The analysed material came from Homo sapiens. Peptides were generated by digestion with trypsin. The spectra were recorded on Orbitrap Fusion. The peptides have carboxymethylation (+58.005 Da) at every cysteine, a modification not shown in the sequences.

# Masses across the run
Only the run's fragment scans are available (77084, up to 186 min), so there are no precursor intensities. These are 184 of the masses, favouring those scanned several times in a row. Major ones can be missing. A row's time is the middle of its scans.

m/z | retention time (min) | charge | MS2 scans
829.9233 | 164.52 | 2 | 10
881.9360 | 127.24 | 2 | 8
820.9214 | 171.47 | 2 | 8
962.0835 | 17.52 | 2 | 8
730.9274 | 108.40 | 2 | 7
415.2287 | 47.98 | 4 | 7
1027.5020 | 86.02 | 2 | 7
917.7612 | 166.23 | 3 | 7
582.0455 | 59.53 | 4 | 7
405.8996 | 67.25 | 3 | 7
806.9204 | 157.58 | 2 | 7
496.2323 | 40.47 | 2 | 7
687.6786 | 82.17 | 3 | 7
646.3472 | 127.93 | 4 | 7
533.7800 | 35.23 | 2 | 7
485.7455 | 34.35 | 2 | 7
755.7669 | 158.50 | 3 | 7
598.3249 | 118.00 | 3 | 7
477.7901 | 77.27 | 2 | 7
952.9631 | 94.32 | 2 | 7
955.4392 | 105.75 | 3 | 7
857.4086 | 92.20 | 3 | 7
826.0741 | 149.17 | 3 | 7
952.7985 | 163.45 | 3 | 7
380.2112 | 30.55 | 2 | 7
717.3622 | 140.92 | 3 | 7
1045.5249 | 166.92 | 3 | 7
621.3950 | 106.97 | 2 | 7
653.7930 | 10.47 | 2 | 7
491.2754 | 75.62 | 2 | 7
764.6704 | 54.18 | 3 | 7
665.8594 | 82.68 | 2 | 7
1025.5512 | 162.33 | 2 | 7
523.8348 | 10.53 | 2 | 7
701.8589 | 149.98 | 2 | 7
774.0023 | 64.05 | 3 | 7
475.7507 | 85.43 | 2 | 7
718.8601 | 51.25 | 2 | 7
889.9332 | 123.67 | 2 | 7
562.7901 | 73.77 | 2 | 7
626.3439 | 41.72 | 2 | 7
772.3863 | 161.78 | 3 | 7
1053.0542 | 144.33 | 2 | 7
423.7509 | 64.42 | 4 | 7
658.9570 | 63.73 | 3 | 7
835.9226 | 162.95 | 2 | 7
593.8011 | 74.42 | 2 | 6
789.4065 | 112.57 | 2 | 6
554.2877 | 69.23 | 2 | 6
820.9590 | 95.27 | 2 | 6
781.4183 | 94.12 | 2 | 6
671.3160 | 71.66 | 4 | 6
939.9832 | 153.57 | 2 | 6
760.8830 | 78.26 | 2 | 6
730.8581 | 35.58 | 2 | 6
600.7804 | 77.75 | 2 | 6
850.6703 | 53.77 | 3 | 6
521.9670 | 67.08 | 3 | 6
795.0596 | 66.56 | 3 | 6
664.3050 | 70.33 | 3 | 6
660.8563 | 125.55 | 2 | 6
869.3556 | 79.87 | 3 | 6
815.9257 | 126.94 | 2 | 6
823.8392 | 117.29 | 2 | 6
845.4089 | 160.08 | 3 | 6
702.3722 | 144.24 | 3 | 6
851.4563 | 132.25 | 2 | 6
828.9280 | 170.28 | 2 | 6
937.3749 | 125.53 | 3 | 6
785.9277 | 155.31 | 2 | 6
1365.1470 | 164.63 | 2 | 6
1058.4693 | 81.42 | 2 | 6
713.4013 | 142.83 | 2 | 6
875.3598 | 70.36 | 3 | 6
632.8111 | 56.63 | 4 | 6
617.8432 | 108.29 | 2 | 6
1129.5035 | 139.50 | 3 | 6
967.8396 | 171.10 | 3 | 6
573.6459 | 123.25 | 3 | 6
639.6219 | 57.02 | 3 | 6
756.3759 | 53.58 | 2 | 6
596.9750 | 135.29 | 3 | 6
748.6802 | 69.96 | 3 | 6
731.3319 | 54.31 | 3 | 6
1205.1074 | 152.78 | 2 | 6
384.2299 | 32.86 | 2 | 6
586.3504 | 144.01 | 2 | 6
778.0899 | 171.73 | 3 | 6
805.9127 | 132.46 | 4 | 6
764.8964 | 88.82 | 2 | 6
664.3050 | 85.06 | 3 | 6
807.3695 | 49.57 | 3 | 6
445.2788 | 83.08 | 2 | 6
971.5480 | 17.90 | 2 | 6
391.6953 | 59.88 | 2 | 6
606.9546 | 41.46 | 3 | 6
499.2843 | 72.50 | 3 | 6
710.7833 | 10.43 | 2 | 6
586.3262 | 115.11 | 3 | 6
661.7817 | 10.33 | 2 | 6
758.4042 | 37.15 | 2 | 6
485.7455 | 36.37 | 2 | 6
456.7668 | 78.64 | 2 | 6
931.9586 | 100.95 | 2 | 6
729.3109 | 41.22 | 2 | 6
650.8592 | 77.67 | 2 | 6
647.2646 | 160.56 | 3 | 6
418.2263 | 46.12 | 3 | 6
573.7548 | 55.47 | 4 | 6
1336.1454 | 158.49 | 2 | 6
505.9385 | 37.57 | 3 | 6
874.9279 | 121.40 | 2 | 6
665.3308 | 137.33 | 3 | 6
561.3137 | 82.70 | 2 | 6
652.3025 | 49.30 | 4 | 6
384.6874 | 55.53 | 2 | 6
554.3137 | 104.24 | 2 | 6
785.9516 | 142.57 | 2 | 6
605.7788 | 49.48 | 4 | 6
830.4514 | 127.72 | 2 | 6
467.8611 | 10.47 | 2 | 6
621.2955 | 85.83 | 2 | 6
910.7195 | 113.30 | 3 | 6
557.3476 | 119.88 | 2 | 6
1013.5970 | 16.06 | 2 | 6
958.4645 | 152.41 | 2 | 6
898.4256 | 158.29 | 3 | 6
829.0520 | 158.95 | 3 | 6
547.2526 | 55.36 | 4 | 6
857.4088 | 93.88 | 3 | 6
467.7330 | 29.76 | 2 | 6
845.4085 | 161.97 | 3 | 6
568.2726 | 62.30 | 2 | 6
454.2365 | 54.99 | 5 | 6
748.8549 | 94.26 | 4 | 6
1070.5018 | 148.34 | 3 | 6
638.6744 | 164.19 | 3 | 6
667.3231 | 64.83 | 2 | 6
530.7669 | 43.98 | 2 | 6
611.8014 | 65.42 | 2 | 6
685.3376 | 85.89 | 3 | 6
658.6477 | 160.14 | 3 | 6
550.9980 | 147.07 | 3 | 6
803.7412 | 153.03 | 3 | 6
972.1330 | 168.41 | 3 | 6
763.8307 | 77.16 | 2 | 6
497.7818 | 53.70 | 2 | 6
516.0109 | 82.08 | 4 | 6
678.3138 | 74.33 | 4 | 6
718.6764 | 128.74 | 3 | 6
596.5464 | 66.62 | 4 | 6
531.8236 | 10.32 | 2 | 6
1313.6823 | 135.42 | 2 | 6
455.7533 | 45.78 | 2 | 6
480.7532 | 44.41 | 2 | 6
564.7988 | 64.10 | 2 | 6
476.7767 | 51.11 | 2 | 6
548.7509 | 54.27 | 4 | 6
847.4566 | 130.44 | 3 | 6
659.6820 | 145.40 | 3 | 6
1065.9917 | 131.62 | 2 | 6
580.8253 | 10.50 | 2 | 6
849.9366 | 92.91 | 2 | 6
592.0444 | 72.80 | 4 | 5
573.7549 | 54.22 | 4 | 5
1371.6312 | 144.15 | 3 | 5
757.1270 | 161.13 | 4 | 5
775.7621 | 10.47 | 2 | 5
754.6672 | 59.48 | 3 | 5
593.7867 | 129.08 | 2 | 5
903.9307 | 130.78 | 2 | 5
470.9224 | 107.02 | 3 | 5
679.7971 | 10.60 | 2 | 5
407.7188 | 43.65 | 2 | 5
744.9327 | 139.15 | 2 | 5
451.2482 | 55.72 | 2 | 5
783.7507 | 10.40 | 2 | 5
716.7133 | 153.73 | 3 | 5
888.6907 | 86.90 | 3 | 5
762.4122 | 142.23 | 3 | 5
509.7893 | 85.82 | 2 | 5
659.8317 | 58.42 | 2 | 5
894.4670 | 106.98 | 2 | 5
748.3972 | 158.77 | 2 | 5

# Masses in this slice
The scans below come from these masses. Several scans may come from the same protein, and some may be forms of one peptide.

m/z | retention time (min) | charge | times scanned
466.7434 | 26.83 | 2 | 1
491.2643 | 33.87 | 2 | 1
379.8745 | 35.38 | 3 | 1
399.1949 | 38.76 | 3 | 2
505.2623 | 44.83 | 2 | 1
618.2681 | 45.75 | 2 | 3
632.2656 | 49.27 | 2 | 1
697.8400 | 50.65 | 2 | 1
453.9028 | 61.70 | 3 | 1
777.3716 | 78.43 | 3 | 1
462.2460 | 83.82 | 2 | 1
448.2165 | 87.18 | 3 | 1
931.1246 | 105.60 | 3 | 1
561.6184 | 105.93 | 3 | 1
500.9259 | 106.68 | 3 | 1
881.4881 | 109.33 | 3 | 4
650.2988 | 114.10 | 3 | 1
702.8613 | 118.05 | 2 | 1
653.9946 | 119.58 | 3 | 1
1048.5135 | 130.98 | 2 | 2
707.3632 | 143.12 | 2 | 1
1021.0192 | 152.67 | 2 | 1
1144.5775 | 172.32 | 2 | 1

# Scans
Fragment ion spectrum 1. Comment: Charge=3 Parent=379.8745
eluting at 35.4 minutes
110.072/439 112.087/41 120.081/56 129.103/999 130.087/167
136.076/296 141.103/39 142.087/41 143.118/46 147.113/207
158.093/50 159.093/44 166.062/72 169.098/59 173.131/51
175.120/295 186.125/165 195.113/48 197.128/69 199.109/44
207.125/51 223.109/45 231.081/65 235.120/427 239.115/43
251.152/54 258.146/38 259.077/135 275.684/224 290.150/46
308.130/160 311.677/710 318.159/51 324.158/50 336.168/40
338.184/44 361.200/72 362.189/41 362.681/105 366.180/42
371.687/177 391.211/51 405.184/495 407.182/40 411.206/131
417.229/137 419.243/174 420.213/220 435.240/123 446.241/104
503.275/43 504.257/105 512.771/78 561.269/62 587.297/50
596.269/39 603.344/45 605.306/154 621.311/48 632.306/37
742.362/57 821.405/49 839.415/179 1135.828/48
Candidate peptides:
1) IGKPHTVPCK, high
Protein: Small ribosomal subunit protein uS5 (RPS2, P15880)
Peak annotations: [(147.113, "y1"), (308.130, "y2"), (405.184, "y3"), (504.257, "y4"), (605.306, "y5"), (742.362, "y6"), (371.687, "y6^2+"), (839.415, "y7"), (420.213, "y7^2+"), (512.771, "y9^2+"), (129.103, "y1-H2O"), (130.087, "y1-NH3"), (587.297, "y5-H2O"), (362.681, "y6-H2O^2+"), (821.405, "y7-H2O"), (411.206, "y7-H2O^2+"), (141.103, "b3-H2O^2+"), (143.118, "a2"), (318.159, "int. PHT-H2O"), (336.168, "int. PHT"), (338.184, "int. HTV"), (435.240, "int. PHTV"), (110.072, "H immonium")]

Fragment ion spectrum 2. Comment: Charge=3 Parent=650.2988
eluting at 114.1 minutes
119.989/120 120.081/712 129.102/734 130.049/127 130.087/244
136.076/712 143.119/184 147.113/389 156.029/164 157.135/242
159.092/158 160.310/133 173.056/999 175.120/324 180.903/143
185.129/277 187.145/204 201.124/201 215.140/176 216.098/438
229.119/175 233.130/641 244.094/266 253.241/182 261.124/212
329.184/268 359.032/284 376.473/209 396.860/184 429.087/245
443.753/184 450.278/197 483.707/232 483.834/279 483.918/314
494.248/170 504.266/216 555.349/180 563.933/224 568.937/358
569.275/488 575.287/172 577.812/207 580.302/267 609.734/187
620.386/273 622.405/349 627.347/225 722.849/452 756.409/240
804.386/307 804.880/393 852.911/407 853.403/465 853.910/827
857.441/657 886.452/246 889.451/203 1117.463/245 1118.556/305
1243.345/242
Candidate peptides:
1) DGAPYCEKDYQGLFGVK picked at isotope +1, high
Protein: Actin-binding LIM protein 1 (ABLIM1, O14639)
Peak annotations: [(147.113, "y1"), (450.278, "y4"), (620.386, "y6"), (577.812, "y10^2+"), (722.849, "y12^2+"), (804.386, "y13^2+"), (852.911, "y14^2+"), (173.056, "b2"), (244.094, "b3"), (129.102, "y1-H2O"), (130.087, "y1-NH3"), (216.098, "a3"), (120.081, "F immonium"), (136.076, "Y immonium"), (804.880, "y13^2+ M+1")]

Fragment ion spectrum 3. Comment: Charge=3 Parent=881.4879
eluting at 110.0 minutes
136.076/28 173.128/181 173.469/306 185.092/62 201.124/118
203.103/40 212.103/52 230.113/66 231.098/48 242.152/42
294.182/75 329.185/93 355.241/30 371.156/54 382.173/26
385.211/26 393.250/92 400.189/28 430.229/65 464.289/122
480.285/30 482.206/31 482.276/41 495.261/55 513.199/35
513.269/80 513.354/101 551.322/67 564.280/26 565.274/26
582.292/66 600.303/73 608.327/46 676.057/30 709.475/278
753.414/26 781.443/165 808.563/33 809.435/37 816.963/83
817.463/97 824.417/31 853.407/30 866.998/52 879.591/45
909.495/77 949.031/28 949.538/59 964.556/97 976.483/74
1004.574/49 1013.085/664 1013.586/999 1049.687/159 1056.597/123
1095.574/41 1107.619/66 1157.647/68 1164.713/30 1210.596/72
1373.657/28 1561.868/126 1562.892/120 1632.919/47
Candidate peptides:
1) SLQTTSPPVVAPGNEN[Deamidated]GLAVPVPLRK, high
Protein: Serine/threonine-protein kinase 10 (STK10, O94804)
Peak annotations: [(513.354, "y4"), (709.475, "y6"), (355.241, "y6^2+"), (879.591, "y8"), (1049.687, "y10"), (1164.713, "y11"), (1561.868, "y15"), (781.443, "y15^2+"), (1632.919, "y16"), (816.963, "y16^2+"), (964.556, "y19^2+"), (1013.085, "y20^2+"), (1056.597, "y21^2+"), (1157.647, "y23^2+"), (201.124, "b2"), (329.185, "b3"), (430.229, "b4"), (1004.574, "y20-NH3^2+"), (513.269, "b5-H2O"), (600.303, "b6-H2O"), (173.128, "a2"), (185.092, "int. SP"), (203.103, "int. TT"), (212.103, "int. QT-H2O"), (230.113, "int. QT"), (242.152, "int. LQ"), (294.182, "int. PPV"), (393.250, "int. PPVV"), (464.289, "int. PPVVA"), (513.199, "int. PGNEN[Deamidated]"), (817.463, "y16^2+ M+1"), (1013.586, "y20^2+ M+1")]

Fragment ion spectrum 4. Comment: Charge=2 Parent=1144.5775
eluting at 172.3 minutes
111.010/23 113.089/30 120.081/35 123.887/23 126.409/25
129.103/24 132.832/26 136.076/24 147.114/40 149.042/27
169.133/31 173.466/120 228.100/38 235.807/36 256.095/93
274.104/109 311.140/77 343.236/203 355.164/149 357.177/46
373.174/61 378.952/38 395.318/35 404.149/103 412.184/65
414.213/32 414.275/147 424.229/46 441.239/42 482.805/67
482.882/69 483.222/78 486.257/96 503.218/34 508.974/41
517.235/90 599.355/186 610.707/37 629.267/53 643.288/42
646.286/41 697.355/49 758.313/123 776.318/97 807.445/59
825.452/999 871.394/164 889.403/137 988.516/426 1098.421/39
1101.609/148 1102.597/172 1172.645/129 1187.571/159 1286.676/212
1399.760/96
Candidate peptides:
1) DGTVLCELINALYPEGQAPVK, high
Protein: Transgelin-2 (TAGLN2, P37802)
Peak annotations: [(147.114, "y1"), (343.236, "y3"), (414.275, "y4"), (599.355, "y6"), (825.452, "y8"), (988.516, "y9"), (1101.609, "y10"), (1172.645, "y11"), (1286.676, "y12"), (1399.760, "y13"), (274.104, "b3"), (373.174, "b4"), (486.257, "b5"), (776.318, "b7"), (889.403, "b8"), (1187.571, "b11"), (129.103, "y1-H2O"), (807.445, "y8-H2O"), (256.095, "b3-H2O"), (355.164, "b4-H2O"), (629.267, "b6-H2O"), (758.313, "b7-H2O"), (871.394, "b8-H2O"), (404.149, "int. LCE"), (412.184, "int. PEGQ"), (483.222, "int. PEGQA"), (503.218, "int. VLCE"), (517.235, "int. LCEL"), (136.076, "Y immonium")]

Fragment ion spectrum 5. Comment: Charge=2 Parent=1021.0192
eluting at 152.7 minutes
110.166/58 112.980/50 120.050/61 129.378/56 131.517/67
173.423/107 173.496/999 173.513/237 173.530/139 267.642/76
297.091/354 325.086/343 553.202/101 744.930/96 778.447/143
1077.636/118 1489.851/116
Candidate peptides:
1) CYLDPSLNSLVYQNILK, fairly high
Protein: RPA-related protein RADX (RADX, Q6NSI4)
Peak annotations: [(778.447, "y6"), (1077.636, "y9"), (744.930, "y13^2+"), (325.086, "b2"), (553.202, "b4"), (297.091, "a2")]

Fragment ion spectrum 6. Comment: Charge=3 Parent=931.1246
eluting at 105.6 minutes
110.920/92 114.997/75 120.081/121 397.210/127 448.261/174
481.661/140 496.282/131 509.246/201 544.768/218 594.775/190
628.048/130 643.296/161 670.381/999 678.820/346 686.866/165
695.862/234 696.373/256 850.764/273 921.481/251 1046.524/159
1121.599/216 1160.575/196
Candidate peptides:
1) [Acetyl]-AEPPSPVHCVAAAAPTATVSEKEPFGK, low
Protein: Lysine-specific demethylase RSBN1L (RSBN1L, Q6PCB5), if the peptide is right
Peak annotations: [(448.261, "y4"), (921.481, "y8"), (1121.599, "y10"), (695.862, "y13^2+"), (594.775, "b11^2+"), (686.866, "y13-H2O^2+"), (120.081, "F immonium")]

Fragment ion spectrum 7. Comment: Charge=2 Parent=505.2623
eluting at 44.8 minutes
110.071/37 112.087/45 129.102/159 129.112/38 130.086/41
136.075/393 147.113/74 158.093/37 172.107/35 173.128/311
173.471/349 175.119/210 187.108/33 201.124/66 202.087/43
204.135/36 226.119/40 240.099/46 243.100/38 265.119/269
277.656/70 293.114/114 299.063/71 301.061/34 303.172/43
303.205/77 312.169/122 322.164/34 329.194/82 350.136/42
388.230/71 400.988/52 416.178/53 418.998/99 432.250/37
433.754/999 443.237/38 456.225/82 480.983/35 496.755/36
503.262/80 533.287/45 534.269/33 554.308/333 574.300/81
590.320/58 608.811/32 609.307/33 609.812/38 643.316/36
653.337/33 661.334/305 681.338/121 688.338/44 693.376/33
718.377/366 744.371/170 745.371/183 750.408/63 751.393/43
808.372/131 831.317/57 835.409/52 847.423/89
Candidate peptides:
1) [Formyl]-DVGRPQPGR, medium
Protein: Transgelin-2 (TAGLN2, P37802), if the peptide is right
Peak annotations: [(175.119, "y1"), (329.194, "y3"), (554.308, "y5"), (277.656, "y5^2+"), (433.754, "y8^2+"), (243.100, "b2"), (456.225, "b4"), (681.338, "b6"), (835.409, "b8"), (158.093, "y1-NH3"), (312.169, "y3-NH3"), (693.376, "y6-NH3"), (750.408, "y7-NH3"), (653.337, "a6"), (496.755, "prec-NH3^2+"), (112.087, "R-NH3 immonium")]

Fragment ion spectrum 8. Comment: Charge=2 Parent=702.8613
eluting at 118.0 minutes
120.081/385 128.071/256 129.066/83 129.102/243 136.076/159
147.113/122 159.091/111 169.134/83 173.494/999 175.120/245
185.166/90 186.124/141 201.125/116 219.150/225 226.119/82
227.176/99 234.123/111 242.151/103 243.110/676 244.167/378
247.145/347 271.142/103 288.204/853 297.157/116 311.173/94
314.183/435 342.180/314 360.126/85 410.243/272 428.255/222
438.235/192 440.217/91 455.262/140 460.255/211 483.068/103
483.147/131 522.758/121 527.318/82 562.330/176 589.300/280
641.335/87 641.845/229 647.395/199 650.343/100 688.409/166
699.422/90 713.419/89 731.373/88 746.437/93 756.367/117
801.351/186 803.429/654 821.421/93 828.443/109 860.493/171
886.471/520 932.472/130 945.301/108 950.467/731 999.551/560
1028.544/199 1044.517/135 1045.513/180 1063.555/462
Candidate peptides:
1) AGNVLM[Oxidation]TLEGDIR, high
Protein: Serine/threonine-protein kinase 10 (STK10, O94804)
Peak annotations: [(175.120, "y1"), (288.204, "y2"), (460.255, "y4"), (589.300, "y5"), (803.429, "y7"), (950.467, "y8"), (1063.555, "y9"), (129.066, "b2"), (243.110, "b3"), (342.180, "b4"), (455.262, "b5"), (886.471, "y8-CH4SO"), (999.551, "y9-CH4SO"), (438.235, "b5-NH3"), (314.183, "a4"), (271.142, "int. GNV")]

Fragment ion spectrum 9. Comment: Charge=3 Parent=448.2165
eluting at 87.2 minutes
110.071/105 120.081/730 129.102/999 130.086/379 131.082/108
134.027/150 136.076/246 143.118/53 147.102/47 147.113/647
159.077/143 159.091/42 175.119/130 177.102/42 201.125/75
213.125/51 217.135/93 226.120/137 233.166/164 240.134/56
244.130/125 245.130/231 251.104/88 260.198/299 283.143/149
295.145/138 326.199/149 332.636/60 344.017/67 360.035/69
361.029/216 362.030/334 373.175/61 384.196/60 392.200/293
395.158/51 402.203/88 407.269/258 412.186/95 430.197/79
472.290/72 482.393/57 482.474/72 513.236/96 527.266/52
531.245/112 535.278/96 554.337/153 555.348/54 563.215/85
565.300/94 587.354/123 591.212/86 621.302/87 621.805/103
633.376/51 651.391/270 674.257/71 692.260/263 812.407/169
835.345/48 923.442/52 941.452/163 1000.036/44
Candidate peptides:
1) TGDKECPFFIK, high
Protein: Retinitis pigmentosa 9 protein (RP9, Q8TA86)
Peak annotations: [(147.113, "y1"), (260.198, "y2"), (407.269, "y3"), (554.337, "y4"), (651.391, "y5"), (326.199, "y5^2+"), (812.407, "y6"), (941.452, "y7"), (535.278, "y8^2+"), (621.302, "y10^2+"), (159.077, "b2"), (402.203, "b4"), (531.245, "b5"), (692.260, "b6"), (395.158, "b7^2+"), (129.102, "y1-H2O"), (130.086, "y1-NH3"), (923.442, "y7-H2O"), (513.236, "b5-H2O"), (131.082, "a2"), (217.135, "int. PF-CO"), (244.130, "int. DK"), (245.130, "int. PF"), (295.145, "int. FF"), (373.175, "int. DKE"), (392.200, "int. PFF"), (430.197, "int. GDKE"), (120.081, "F immonium"), (621.805, "y10^2+ M+1")]

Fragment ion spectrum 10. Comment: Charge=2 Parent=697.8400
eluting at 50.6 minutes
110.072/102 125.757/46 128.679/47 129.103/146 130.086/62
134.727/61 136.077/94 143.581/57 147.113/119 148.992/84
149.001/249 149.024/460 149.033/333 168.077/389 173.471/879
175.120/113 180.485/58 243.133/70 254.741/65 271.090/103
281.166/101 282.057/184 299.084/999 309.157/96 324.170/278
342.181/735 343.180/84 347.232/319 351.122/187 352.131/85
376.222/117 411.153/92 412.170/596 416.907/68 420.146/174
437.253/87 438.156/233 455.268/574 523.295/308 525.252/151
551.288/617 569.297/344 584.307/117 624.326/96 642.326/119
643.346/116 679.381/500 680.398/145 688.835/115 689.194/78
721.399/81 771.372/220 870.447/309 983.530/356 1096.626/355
Candidate peptides:
1) CHLLVEHETQK, high
Protein: Serine/threonine-protein kinase 10 (STK10, O94804) (or a close relative)
Peak annotations: [(147.113, "y1"), (376.222, "y3"), (642.326, "y5"), (771.372, "y6"), (870.447, "y7"), (983.530, "y8"), (1096.626, "y9"), (299.084, "b2"), (412.170, "b3"), (525.252, "b4"), (624.326, "b5"), (129.103, "y1-H2O"), (130.086, "y1-NH3"), (271.090, "a2"), (688.835, "prec-H2O^2+"), (110.072, "H immonium")]

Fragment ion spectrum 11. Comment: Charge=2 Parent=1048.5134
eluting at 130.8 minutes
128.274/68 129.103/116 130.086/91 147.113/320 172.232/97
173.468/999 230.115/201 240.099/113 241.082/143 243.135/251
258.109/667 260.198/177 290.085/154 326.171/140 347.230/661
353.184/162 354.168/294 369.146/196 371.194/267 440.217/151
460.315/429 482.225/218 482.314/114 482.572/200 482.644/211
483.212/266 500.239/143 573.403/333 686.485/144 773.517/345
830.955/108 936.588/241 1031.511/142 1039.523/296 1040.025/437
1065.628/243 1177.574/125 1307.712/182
Candidate peptides:
1) QEIECQNQEYSLLLSIK, high
Protein: Keratin, type I cytoskeletal 9 (KRT9, P35527) (or a close relative), a common contaminant
Peak annotations: [(147.113, "y1"), (260.198, "y2"), (347.230, "y3"), (460.315, "y4"), (573.403, "y5"), (686.485, "y6"), (773.517, "y7"), (936.588, "y8"), (1065.628, "y9"), (1307.712, "y11"), (258.109, "b2"), (371.194, "b3"), (500.239, "b4"), (129.103, "y1-H2O"), (130.086, "y1-NH3"), (240.099, "b2-H2O"), (241.082, "b2-NH3"), (353.184, "b3-H2O"), (354.168, "b3-NH3"), (482.225, "b4-H2O"), (483.212, "b4-NH3"), (230.115, "a2"), (1039.523, "prec-H2O^2+"), (243.135, "int. EI"), (1040.025, "prec-H2O^2+ M+1")]

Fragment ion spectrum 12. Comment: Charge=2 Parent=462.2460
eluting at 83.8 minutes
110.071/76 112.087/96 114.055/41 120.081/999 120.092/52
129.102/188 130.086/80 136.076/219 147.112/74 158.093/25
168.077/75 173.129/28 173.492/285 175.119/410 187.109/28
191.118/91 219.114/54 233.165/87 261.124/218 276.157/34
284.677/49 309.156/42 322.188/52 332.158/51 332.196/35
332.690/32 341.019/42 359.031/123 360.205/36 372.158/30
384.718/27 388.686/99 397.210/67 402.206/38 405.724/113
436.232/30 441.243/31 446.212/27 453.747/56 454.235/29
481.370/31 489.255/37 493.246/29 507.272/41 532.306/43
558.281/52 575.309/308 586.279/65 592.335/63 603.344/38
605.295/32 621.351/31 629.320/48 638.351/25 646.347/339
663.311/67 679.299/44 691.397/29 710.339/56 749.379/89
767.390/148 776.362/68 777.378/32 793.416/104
Candidate peptides:
1) [Acetyl]-AFANFRR, fairly high
Protein: Serine/threonine-protein kinase 10 (STK10, O94804)
Peak annotations: [(175.119, "y1"), (592.335, "y4"), (405.724, "y6^2+"), (114.055, "b1"), (261.124, "b2"), (332.158, "b3"), (446.212, "b4"), (749.379, "b6"), (158.093, "y1-NH3"), (575.309, "y4-NH3"), (646.347, "y5-NH3"), (793.416, "y6-NH3"), (397.210, "y6-NH3^2+"), (191.118, "int. FA-CO"), (219.114, "int. FA"), (112.087, "R-NH3 immonium"), (120.081, "F immonium")]

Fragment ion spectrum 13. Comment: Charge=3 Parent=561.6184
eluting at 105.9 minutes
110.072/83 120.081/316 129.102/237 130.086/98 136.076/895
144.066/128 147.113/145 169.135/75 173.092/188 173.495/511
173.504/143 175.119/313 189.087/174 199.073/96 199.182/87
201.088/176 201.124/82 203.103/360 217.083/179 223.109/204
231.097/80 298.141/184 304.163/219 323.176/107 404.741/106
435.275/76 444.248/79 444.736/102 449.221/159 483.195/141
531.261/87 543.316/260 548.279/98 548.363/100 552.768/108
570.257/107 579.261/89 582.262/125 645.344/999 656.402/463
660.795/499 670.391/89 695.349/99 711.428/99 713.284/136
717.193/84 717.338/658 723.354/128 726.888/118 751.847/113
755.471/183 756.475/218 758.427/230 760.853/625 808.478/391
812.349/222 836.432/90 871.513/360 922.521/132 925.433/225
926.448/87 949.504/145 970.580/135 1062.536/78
Candidate peptides:
1) TEDTEHVIIPVCLR, high
Protein: Ubiquitin carboxyl-terminal hydrolase 15 (USP15, Q9Y4E8)
Peak annotations: [(175.119, "y1"), (449.221, "y3"), (645.344, "y5"), (323.176, "y5^2+"), (758.427, "y6"), (871.513, "y7"), (970.580, "y8"), (726.888, "y12^2+"), (231.097, "b2"), (713.284, "b6"), (812.349, "b7"), (925.433, "b8"), (531.261, "y4-NH3"), (203.103, "a2"), (110.072, "H immonium")]

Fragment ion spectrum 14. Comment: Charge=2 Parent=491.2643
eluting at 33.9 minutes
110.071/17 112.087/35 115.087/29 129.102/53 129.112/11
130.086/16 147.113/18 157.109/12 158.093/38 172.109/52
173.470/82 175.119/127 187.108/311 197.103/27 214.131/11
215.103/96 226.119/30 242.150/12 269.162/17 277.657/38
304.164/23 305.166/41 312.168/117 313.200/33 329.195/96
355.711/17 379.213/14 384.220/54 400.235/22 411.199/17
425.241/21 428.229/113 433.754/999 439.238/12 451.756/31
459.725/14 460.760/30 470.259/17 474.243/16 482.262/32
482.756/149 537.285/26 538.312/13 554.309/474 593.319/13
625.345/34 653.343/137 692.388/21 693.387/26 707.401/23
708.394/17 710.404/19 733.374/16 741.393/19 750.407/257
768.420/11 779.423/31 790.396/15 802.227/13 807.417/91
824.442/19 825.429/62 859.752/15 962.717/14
Candidate peptides:
1) DVGRPQPGR, high
Protein: Transgelin-2 (TAGLN2, P37802)
Peak annotations: [(175.119, "y1"), (329.195, "y3"), (554.309, "y5"), (277.657, "y5^2+"), (710.404, "y6"), (355.711, "y6^2+"), (384.220, "y7^2+"), (433.754, "y8^2+"), (215.103, "b2"), (428.229, "b4"), (653.343, "b6"), (807.417, "b8"), (157.109, "y1-H2O"), (158.093, "y1-NH3"), (214.131, "y2-H2O"), (312.168, "y3-NH3"), (537.285, "y5-NH3"), (693.387, "y6-NH3"), (750.407, "y7-NH3"), (425.241, "y8-NH3^2+"), (411.199, "b4-NH3"), (733.374, "b7-NH3"), (790.396, "b8-NH3"), (187.108, "a2"), (400.235, "a4"), (625.345, "a6"), (779.423, "a8"), (482.262, "prec-H2O^2+"), (482.756, "prec-NH3^2+"), (226.119, "int. PQ"), (313.200, "int. VGR"), (112.087, "R-NH3 immonium")]

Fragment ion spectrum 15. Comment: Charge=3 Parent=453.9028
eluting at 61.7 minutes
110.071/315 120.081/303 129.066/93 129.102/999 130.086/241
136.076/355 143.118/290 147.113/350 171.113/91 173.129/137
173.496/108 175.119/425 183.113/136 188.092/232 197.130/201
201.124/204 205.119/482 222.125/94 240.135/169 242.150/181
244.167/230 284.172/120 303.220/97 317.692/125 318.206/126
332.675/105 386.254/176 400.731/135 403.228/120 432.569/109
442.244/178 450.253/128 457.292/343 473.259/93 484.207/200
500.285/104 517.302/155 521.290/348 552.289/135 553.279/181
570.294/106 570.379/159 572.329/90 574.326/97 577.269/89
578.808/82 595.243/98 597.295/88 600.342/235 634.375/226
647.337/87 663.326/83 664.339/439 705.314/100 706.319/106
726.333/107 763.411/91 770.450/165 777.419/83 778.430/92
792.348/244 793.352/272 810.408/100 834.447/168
Candidate peptides:
1) [Gln->pyro-Glu]-QKEDLELAM[Oxidation]KR, high
Protein: Serine/threonine-protein kinase 10 (STK10, O94804)
Peak annotations: [(175.119, "y1"), (303.220, "y2"), (450.253, "y3"), (521.290, "y4"), (634.375, "y5"), (317.692, "y5^2+"), (763.411, "y6"), (240.135, "b2"), (484.207, "b4"), (597.295, "b5"), (726.333, "b6"), (386.254, "y3-CH4SO"), (457.292, "y4-CH4SO"), (570.379, "y5-CH4SO"), (222.125, "b2-H2O")]

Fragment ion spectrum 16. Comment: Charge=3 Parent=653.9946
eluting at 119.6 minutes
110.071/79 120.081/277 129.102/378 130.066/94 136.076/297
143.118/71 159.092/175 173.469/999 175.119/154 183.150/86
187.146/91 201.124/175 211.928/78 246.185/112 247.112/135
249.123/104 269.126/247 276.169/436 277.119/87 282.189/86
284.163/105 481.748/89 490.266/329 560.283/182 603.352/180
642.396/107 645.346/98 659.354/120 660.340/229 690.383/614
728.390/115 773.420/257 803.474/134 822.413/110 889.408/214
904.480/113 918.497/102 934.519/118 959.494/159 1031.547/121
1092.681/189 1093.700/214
Candidate peptides:
1) DLKEELCPGNLSLVDTR, high
Protein: Lysine-specific demethylase RSBN1L (RSBN1L, Q6PCB5)
Peak annotations: [(175.119, "y1"), (276.169, "y2"), (490.266, "y4"), (603.352, "y5"), (690.383, "y6"), (803.474, "y7"), (728.390, "b6"), (889.408, "b7"), (201.124, "a2"), (269.126, "int. PGN")]

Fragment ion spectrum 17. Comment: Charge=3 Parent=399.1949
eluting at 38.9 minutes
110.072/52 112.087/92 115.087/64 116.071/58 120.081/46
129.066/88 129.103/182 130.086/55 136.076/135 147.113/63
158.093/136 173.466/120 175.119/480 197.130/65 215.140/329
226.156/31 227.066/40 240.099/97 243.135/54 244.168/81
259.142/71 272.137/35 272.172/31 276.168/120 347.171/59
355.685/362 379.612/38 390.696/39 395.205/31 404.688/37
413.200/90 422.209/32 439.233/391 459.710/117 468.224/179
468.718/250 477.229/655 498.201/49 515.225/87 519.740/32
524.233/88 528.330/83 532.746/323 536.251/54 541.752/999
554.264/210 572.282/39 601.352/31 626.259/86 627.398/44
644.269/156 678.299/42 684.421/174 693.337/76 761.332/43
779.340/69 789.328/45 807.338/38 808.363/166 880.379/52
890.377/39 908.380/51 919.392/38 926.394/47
Candidate peptides:
1) LEQDRDYTR, high
Protein: Serine/threonine-protein kinase 10 (STK10, O94804)
Peak annotations: [(175.119, "y1"), (276.168, "y2"), (439.233, "y3"), (554.264, "y4"), (355.685, "y5^2+"), (413.200, "y6^2+"), (477.229, "y7^2+"), (541.752, "y8^2+"), (243.135, "b2"), (158.093, "y1-NH3"), (259.142, "y2-NH3"), (422.209, "y3-NH3"), (536.251, "y4-H2O"), (693.337, "y5-NH3"), (347.171, "y5-NH3^2+"), (808.363, "y6-NH3"), (404.688, "y6-NH3^2+"), (468.224, "y7-H2O^2+"), (468.718, "y7-NH3^2+"), (532.746, "y8-H2O^2+"), (215.140, "a2"), (272.137, "int. DR"), (515.225, "int. QDRD"), (112.087, "R-NH3 immonium"), (136.076, "Y immonium")]

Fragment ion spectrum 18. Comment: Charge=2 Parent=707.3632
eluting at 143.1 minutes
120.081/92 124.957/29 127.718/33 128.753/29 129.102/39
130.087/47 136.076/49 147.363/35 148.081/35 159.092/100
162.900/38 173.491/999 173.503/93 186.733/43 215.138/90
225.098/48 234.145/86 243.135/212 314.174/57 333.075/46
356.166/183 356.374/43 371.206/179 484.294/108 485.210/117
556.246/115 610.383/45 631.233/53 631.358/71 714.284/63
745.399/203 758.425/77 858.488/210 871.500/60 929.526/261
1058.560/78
Candidate peptides:
1) [Gln->pyro-Glu]-QMLEALNFLHSK, high
Protein: Serine/threonine-protein kinase 10 (STK10, O94804)
Peak annotations: [(234.145, "y2"), (371.206, "y3"), (484.294, "y4"), (631.358, "y5"), (745.399, "y6"), (858.488, "y7"), (929.526, "y8"), (1058.560, "y9"), (356.166, "b3"), (485.210, "b4"), (556.246, "b5"), (129.102, "y1-H2O"), (130.087, "y1-NH3"), (215.138, "int. LE-CO"), (225.098, "int. HS"), (243.135, "int. LE"), (314.174, "int. LEA"), (120.081, "F immonium")]

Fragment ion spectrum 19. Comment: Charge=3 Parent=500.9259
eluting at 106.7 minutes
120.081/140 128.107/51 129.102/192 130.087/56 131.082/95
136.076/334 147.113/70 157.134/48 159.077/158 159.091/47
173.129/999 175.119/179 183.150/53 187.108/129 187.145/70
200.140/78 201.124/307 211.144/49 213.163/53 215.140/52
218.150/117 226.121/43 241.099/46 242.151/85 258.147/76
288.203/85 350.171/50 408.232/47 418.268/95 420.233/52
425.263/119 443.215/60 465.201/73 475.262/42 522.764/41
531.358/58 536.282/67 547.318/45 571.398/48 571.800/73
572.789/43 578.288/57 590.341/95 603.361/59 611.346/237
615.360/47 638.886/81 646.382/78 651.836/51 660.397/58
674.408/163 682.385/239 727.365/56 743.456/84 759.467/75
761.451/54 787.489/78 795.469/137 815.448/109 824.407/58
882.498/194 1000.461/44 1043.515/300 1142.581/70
Candidate peptides:
1) TVSAVCSLAWHIR, high
Protein: Lysine-specific demethylase RSBN1L (RSBN1L, Q6PCB5) (or a close relative)
Peak annotations: [(175.119, "y1"), (288.203, "y2"), (425.263, "y3"), (611.346, "y4"), (682.385, "y5"), (795.469, "y6"), (882.498, "y7"), (1043.515, "y8"), (1142.581, "y9"), (571.800, "y9^2+"), (201.124, "b2"), (408.232, "y3-NH3"), (173.129, "a2"), (131.082, "int. SA-CO"), (159.077, "int. SA"), (187.108, "int. VS"), (258.147, "int. VSA"), (159.091, "W immonium")]

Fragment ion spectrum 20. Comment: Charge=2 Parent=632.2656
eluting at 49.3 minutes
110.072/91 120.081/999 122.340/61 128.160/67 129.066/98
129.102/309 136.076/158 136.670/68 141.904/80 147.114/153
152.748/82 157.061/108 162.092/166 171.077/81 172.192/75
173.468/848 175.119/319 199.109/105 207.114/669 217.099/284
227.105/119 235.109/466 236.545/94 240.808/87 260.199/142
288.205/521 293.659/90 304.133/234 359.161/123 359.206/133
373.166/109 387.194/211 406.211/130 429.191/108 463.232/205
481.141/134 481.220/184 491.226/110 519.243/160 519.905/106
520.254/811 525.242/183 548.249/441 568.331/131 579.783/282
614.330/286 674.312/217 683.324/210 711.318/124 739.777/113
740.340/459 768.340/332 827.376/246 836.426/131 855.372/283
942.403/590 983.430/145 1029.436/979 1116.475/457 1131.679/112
Candidate peptides:
1) FSSS[Formyl]SGYGGGSSR, low
2) FSSSS[Formyl]GYGGGSSR, low
Positional isomers that this scan does not fully resolve.
Protein: Keratin, type I cytoskeletal 9 (KRT9, P35527) (or a close relative), a common contaminant
Peak annotations (first sequence): [(175.119, "y1"), (406.211, "y4"), (463.232, "y5"), (520.254, "y6"), (683.324, "y7"), (740.340, "y8"), (827.376, "y9"), (942.403, "y10"), (1029.436, "y11"), (1116.475, "y12"), (235.109, "b2"), (217.099, "b2-H2O"), (304.133, "b3-H2O"), (207.114, "a2"), (120.081, "F immonium"), (136.076, "Y immonium")]

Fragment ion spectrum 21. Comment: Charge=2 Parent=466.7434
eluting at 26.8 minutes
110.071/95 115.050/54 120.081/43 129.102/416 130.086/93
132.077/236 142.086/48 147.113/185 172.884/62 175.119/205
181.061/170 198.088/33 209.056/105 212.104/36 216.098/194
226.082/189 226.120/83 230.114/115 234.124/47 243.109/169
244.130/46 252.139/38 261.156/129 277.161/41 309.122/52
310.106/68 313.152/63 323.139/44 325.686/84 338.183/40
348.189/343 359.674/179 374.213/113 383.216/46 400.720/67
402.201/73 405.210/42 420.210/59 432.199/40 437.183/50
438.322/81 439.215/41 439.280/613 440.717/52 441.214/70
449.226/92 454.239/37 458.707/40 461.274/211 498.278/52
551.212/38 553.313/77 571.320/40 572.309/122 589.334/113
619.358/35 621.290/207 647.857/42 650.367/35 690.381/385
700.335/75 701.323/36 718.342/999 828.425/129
Candidate peptides:
1) NQTQLSNK, high
Protein: Serine/threonine-protein kinase 10 (STK10, O94804)
Peak annotations: [(147.113, "y1"), (261.156, "y2"), (348.189, "y3"), (461.274, "y4"), (589.334, "y5"), (690.381, "y6"), (243.109, "b2"), (129.102, "y1-H2O"), (130.086, "y1-NH3"), (244.130, "y2-NH3"), (571.320, "y5-H2O"), (572.309, "y5-NH3"), (400.720, "y7-H2O^2+"), (226.082, "b2-NH3")]
Likely also present: SQPSETER, 2+, precursor 467.22. Ions: y1 175.119, b2 216.098, b3 313.152, y3 405.210, y5 621.290, y6 718.342

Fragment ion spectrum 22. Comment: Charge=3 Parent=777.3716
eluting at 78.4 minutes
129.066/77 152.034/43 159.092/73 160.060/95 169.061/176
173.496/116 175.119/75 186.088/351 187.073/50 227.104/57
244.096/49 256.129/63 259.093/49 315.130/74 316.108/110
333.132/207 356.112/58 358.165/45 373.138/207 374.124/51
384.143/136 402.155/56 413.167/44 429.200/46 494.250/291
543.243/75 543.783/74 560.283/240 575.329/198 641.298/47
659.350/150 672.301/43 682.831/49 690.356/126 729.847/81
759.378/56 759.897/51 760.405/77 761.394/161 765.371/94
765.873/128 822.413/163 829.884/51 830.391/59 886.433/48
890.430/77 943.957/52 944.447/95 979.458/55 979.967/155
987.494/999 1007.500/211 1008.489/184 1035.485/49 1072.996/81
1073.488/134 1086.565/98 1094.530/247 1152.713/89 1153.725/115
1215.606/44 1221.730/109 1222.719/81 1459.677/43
Candidate peptides:
1) ENLSDEDKLNNAKY[Phospho]AISVAR, low
Protein: Plastin-1 (PLS1, Q14651), if the peptide is right
Peak annotations: [(175.119, "y1"), (987.494, "y8"), (494.250, "y8^2+"), (886.433, "y15^2+"), (672.301, "b12^2+"), (1035.485, "y18-NH3^2+")]

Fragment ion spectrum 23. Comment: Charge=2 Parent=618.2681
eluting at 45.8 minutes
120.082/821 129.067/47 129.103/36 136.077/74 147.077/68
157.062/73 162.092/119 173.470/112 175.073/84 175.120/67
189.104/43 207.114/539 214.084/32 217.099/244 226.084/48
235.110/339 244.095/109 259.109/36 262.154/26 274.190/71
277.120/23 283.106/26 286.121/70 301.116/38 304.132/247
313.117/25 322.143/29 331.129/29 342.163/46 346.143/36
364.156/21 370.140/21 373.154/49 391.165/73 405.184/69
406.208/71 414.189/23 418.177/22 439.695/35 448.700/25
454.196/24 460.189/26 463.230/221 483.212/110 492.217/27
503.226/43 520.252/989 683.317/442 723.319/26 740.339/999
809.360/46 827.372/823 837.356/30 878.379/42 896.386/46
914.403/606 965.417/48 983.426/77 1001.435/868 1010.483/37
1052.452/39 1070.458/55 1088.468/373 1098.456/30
Candidate peptides:
1) FSSSSGYGGGSSR, high
Protein: Keratin, type I cytoskeletal 9 (KRT9, P35527) (or a close relative), a common contaminant
Peak annotations: [(175.120, "y1"), (262.154, "y2"), (406.208, "y4"), (463.230, "y5"), (520.252, "y6"), (683.317, "y7"), (342.163, "y7^2+"), (740.339, "y8"), (827.372, "y9"), (414.189, "y9^2+"), (914.403, "y10"), (1001.435, "y11"), (1088.468, "y12"), (235.110, "b2"), (322.143, "b3"), (503.226, "y6-NH3"), (723.319, "y8-NH3"), (809.360, "y9-H2O"), (405.184, "y9-H2O^2+"), (896.386, "y10-H2O"), (448.700, "y10-H2O^2+"), (983.426, "y11-H2O"), (492.217, "y11-H2O^2+"), (1070.458, "y12-H2O"), (217.099, "b2-H2O"), (304.132, "b3-H2O"), (391.165, "b4-H2O"), (207.114, "a2"), (147.077, "int. SS-CO"), (157.062, "int. SS-H2O"), (175.073, "int. SS"), (120.082, "F immonium"), (136.077, "Y immonium")]

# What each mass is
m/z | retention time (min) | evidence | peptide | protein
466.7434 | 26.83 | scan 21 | NQTQLSNK | STK10
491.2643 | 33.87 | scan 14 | DVGRPQPGR | TAGLN2
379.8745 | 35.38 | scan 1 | IGKPHTVPCK | RPS2
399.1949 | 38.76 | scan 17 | LEQDRDYTR | STK10
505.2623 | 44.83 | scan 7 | [Formyl]-DVGRPQPGR (uncertain) | TAGLN2, if the peptide is right
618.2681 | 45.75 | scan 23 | FSSSSGYGGGSSR | KRT9 (or a close relative), a contaminant
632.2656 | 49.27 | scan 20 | FSSS[Formyl]SGYGGGSSR (site uncertain) | KRT9 (or a close relative), a contaminant
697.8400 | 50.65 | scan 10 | CHLLVEHETQK | STK10 (or a close relative)
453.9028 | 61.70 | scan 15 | [Gln->pyro-Glu]-QKEDLELAM[Oxidation]KR | STK10
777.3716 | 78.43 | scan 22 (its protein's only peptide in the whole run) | ENLSDEDKLNNAKY[Phospho]AISVAR (uncertain) | PLS1, if the peptide is right (rests on one peptide)
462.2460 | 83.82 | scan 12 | [Acetyl]-AFANFRR | STK10
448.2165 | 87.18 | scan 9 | TGDKECPFFIK | RP9
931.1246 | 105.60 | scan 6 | [Acetyl]-AEPPSPVHCVAAAAPTATVSEKEPFGK (uncertain) | RSBN1L, if the peptide is right
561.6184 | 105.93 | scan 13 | TEDTEHVIIPVCLR | USP15
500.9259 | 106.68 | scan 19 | TVSAVCSLAWHIR | RSBN1L (or a close relative)
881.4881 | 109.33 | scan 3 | SLQTTSPPVVAPGNEN[Deamidated]GLAVPVPLRK | STK10
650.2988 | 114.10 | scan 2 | DGAPYCEKDYQGLFGVK picked at isotope +1 | ABLIM1
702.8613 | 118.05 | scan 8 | AGNVLM[Oxidation]TLEGDIR | STK10
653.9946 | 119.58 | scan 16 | DLKEELCPGNLSLVDTR | RSBN1L
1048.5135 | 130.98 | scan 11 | QEIECQNQEYSLLLSIK | KRT9 (or a close relative), a contaminant
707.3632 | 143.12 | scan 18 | [Gln->pyro-Glu]-QMLEALNFLHSK | STK10
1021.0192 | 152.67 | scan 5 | CYLDPSLNSLVYQNILK | RADX
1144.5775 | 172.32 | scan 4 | DGTVLCELINALYPEGQAPVK | TAGLN2

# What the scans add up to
- Scans 3, 8, 10, 12, 15, 17, 18 and 21: 8 peptides of Serine/threonine-protein kinase 10 (STK10, O94804). These scans cover residues 2-8, 140-151, 160-172, 387-412, 579-586, 644-652, 702-712 and 888-898 of its 968 residues. 1 of the peptides could also come from a close relative.
- Scans 4 and 14: 2 peptides of Transgelin-2 (TAGLN2, P37802). These scans cover residues 41-49 and 58-78 of its 199 residues. Scan 7 may belong here too.
- Scans 11, 20 and 23: 2 peptides of Keratin, type I cytoskeletal 9 (KRT9, P35527), a common contaminant. These scans cover residues 47-59 and 428-444 of its 623 residues.
- Scans 16 and 19: 2 peptides of Lysine-specific demethylase RSBN1L (RSBN1L, Q6PCB5). These scans cover residues 677-689 and 812-828 of its 846 residues. 1 of the peptides could also come from a close relative. Scan 6 may belong here too.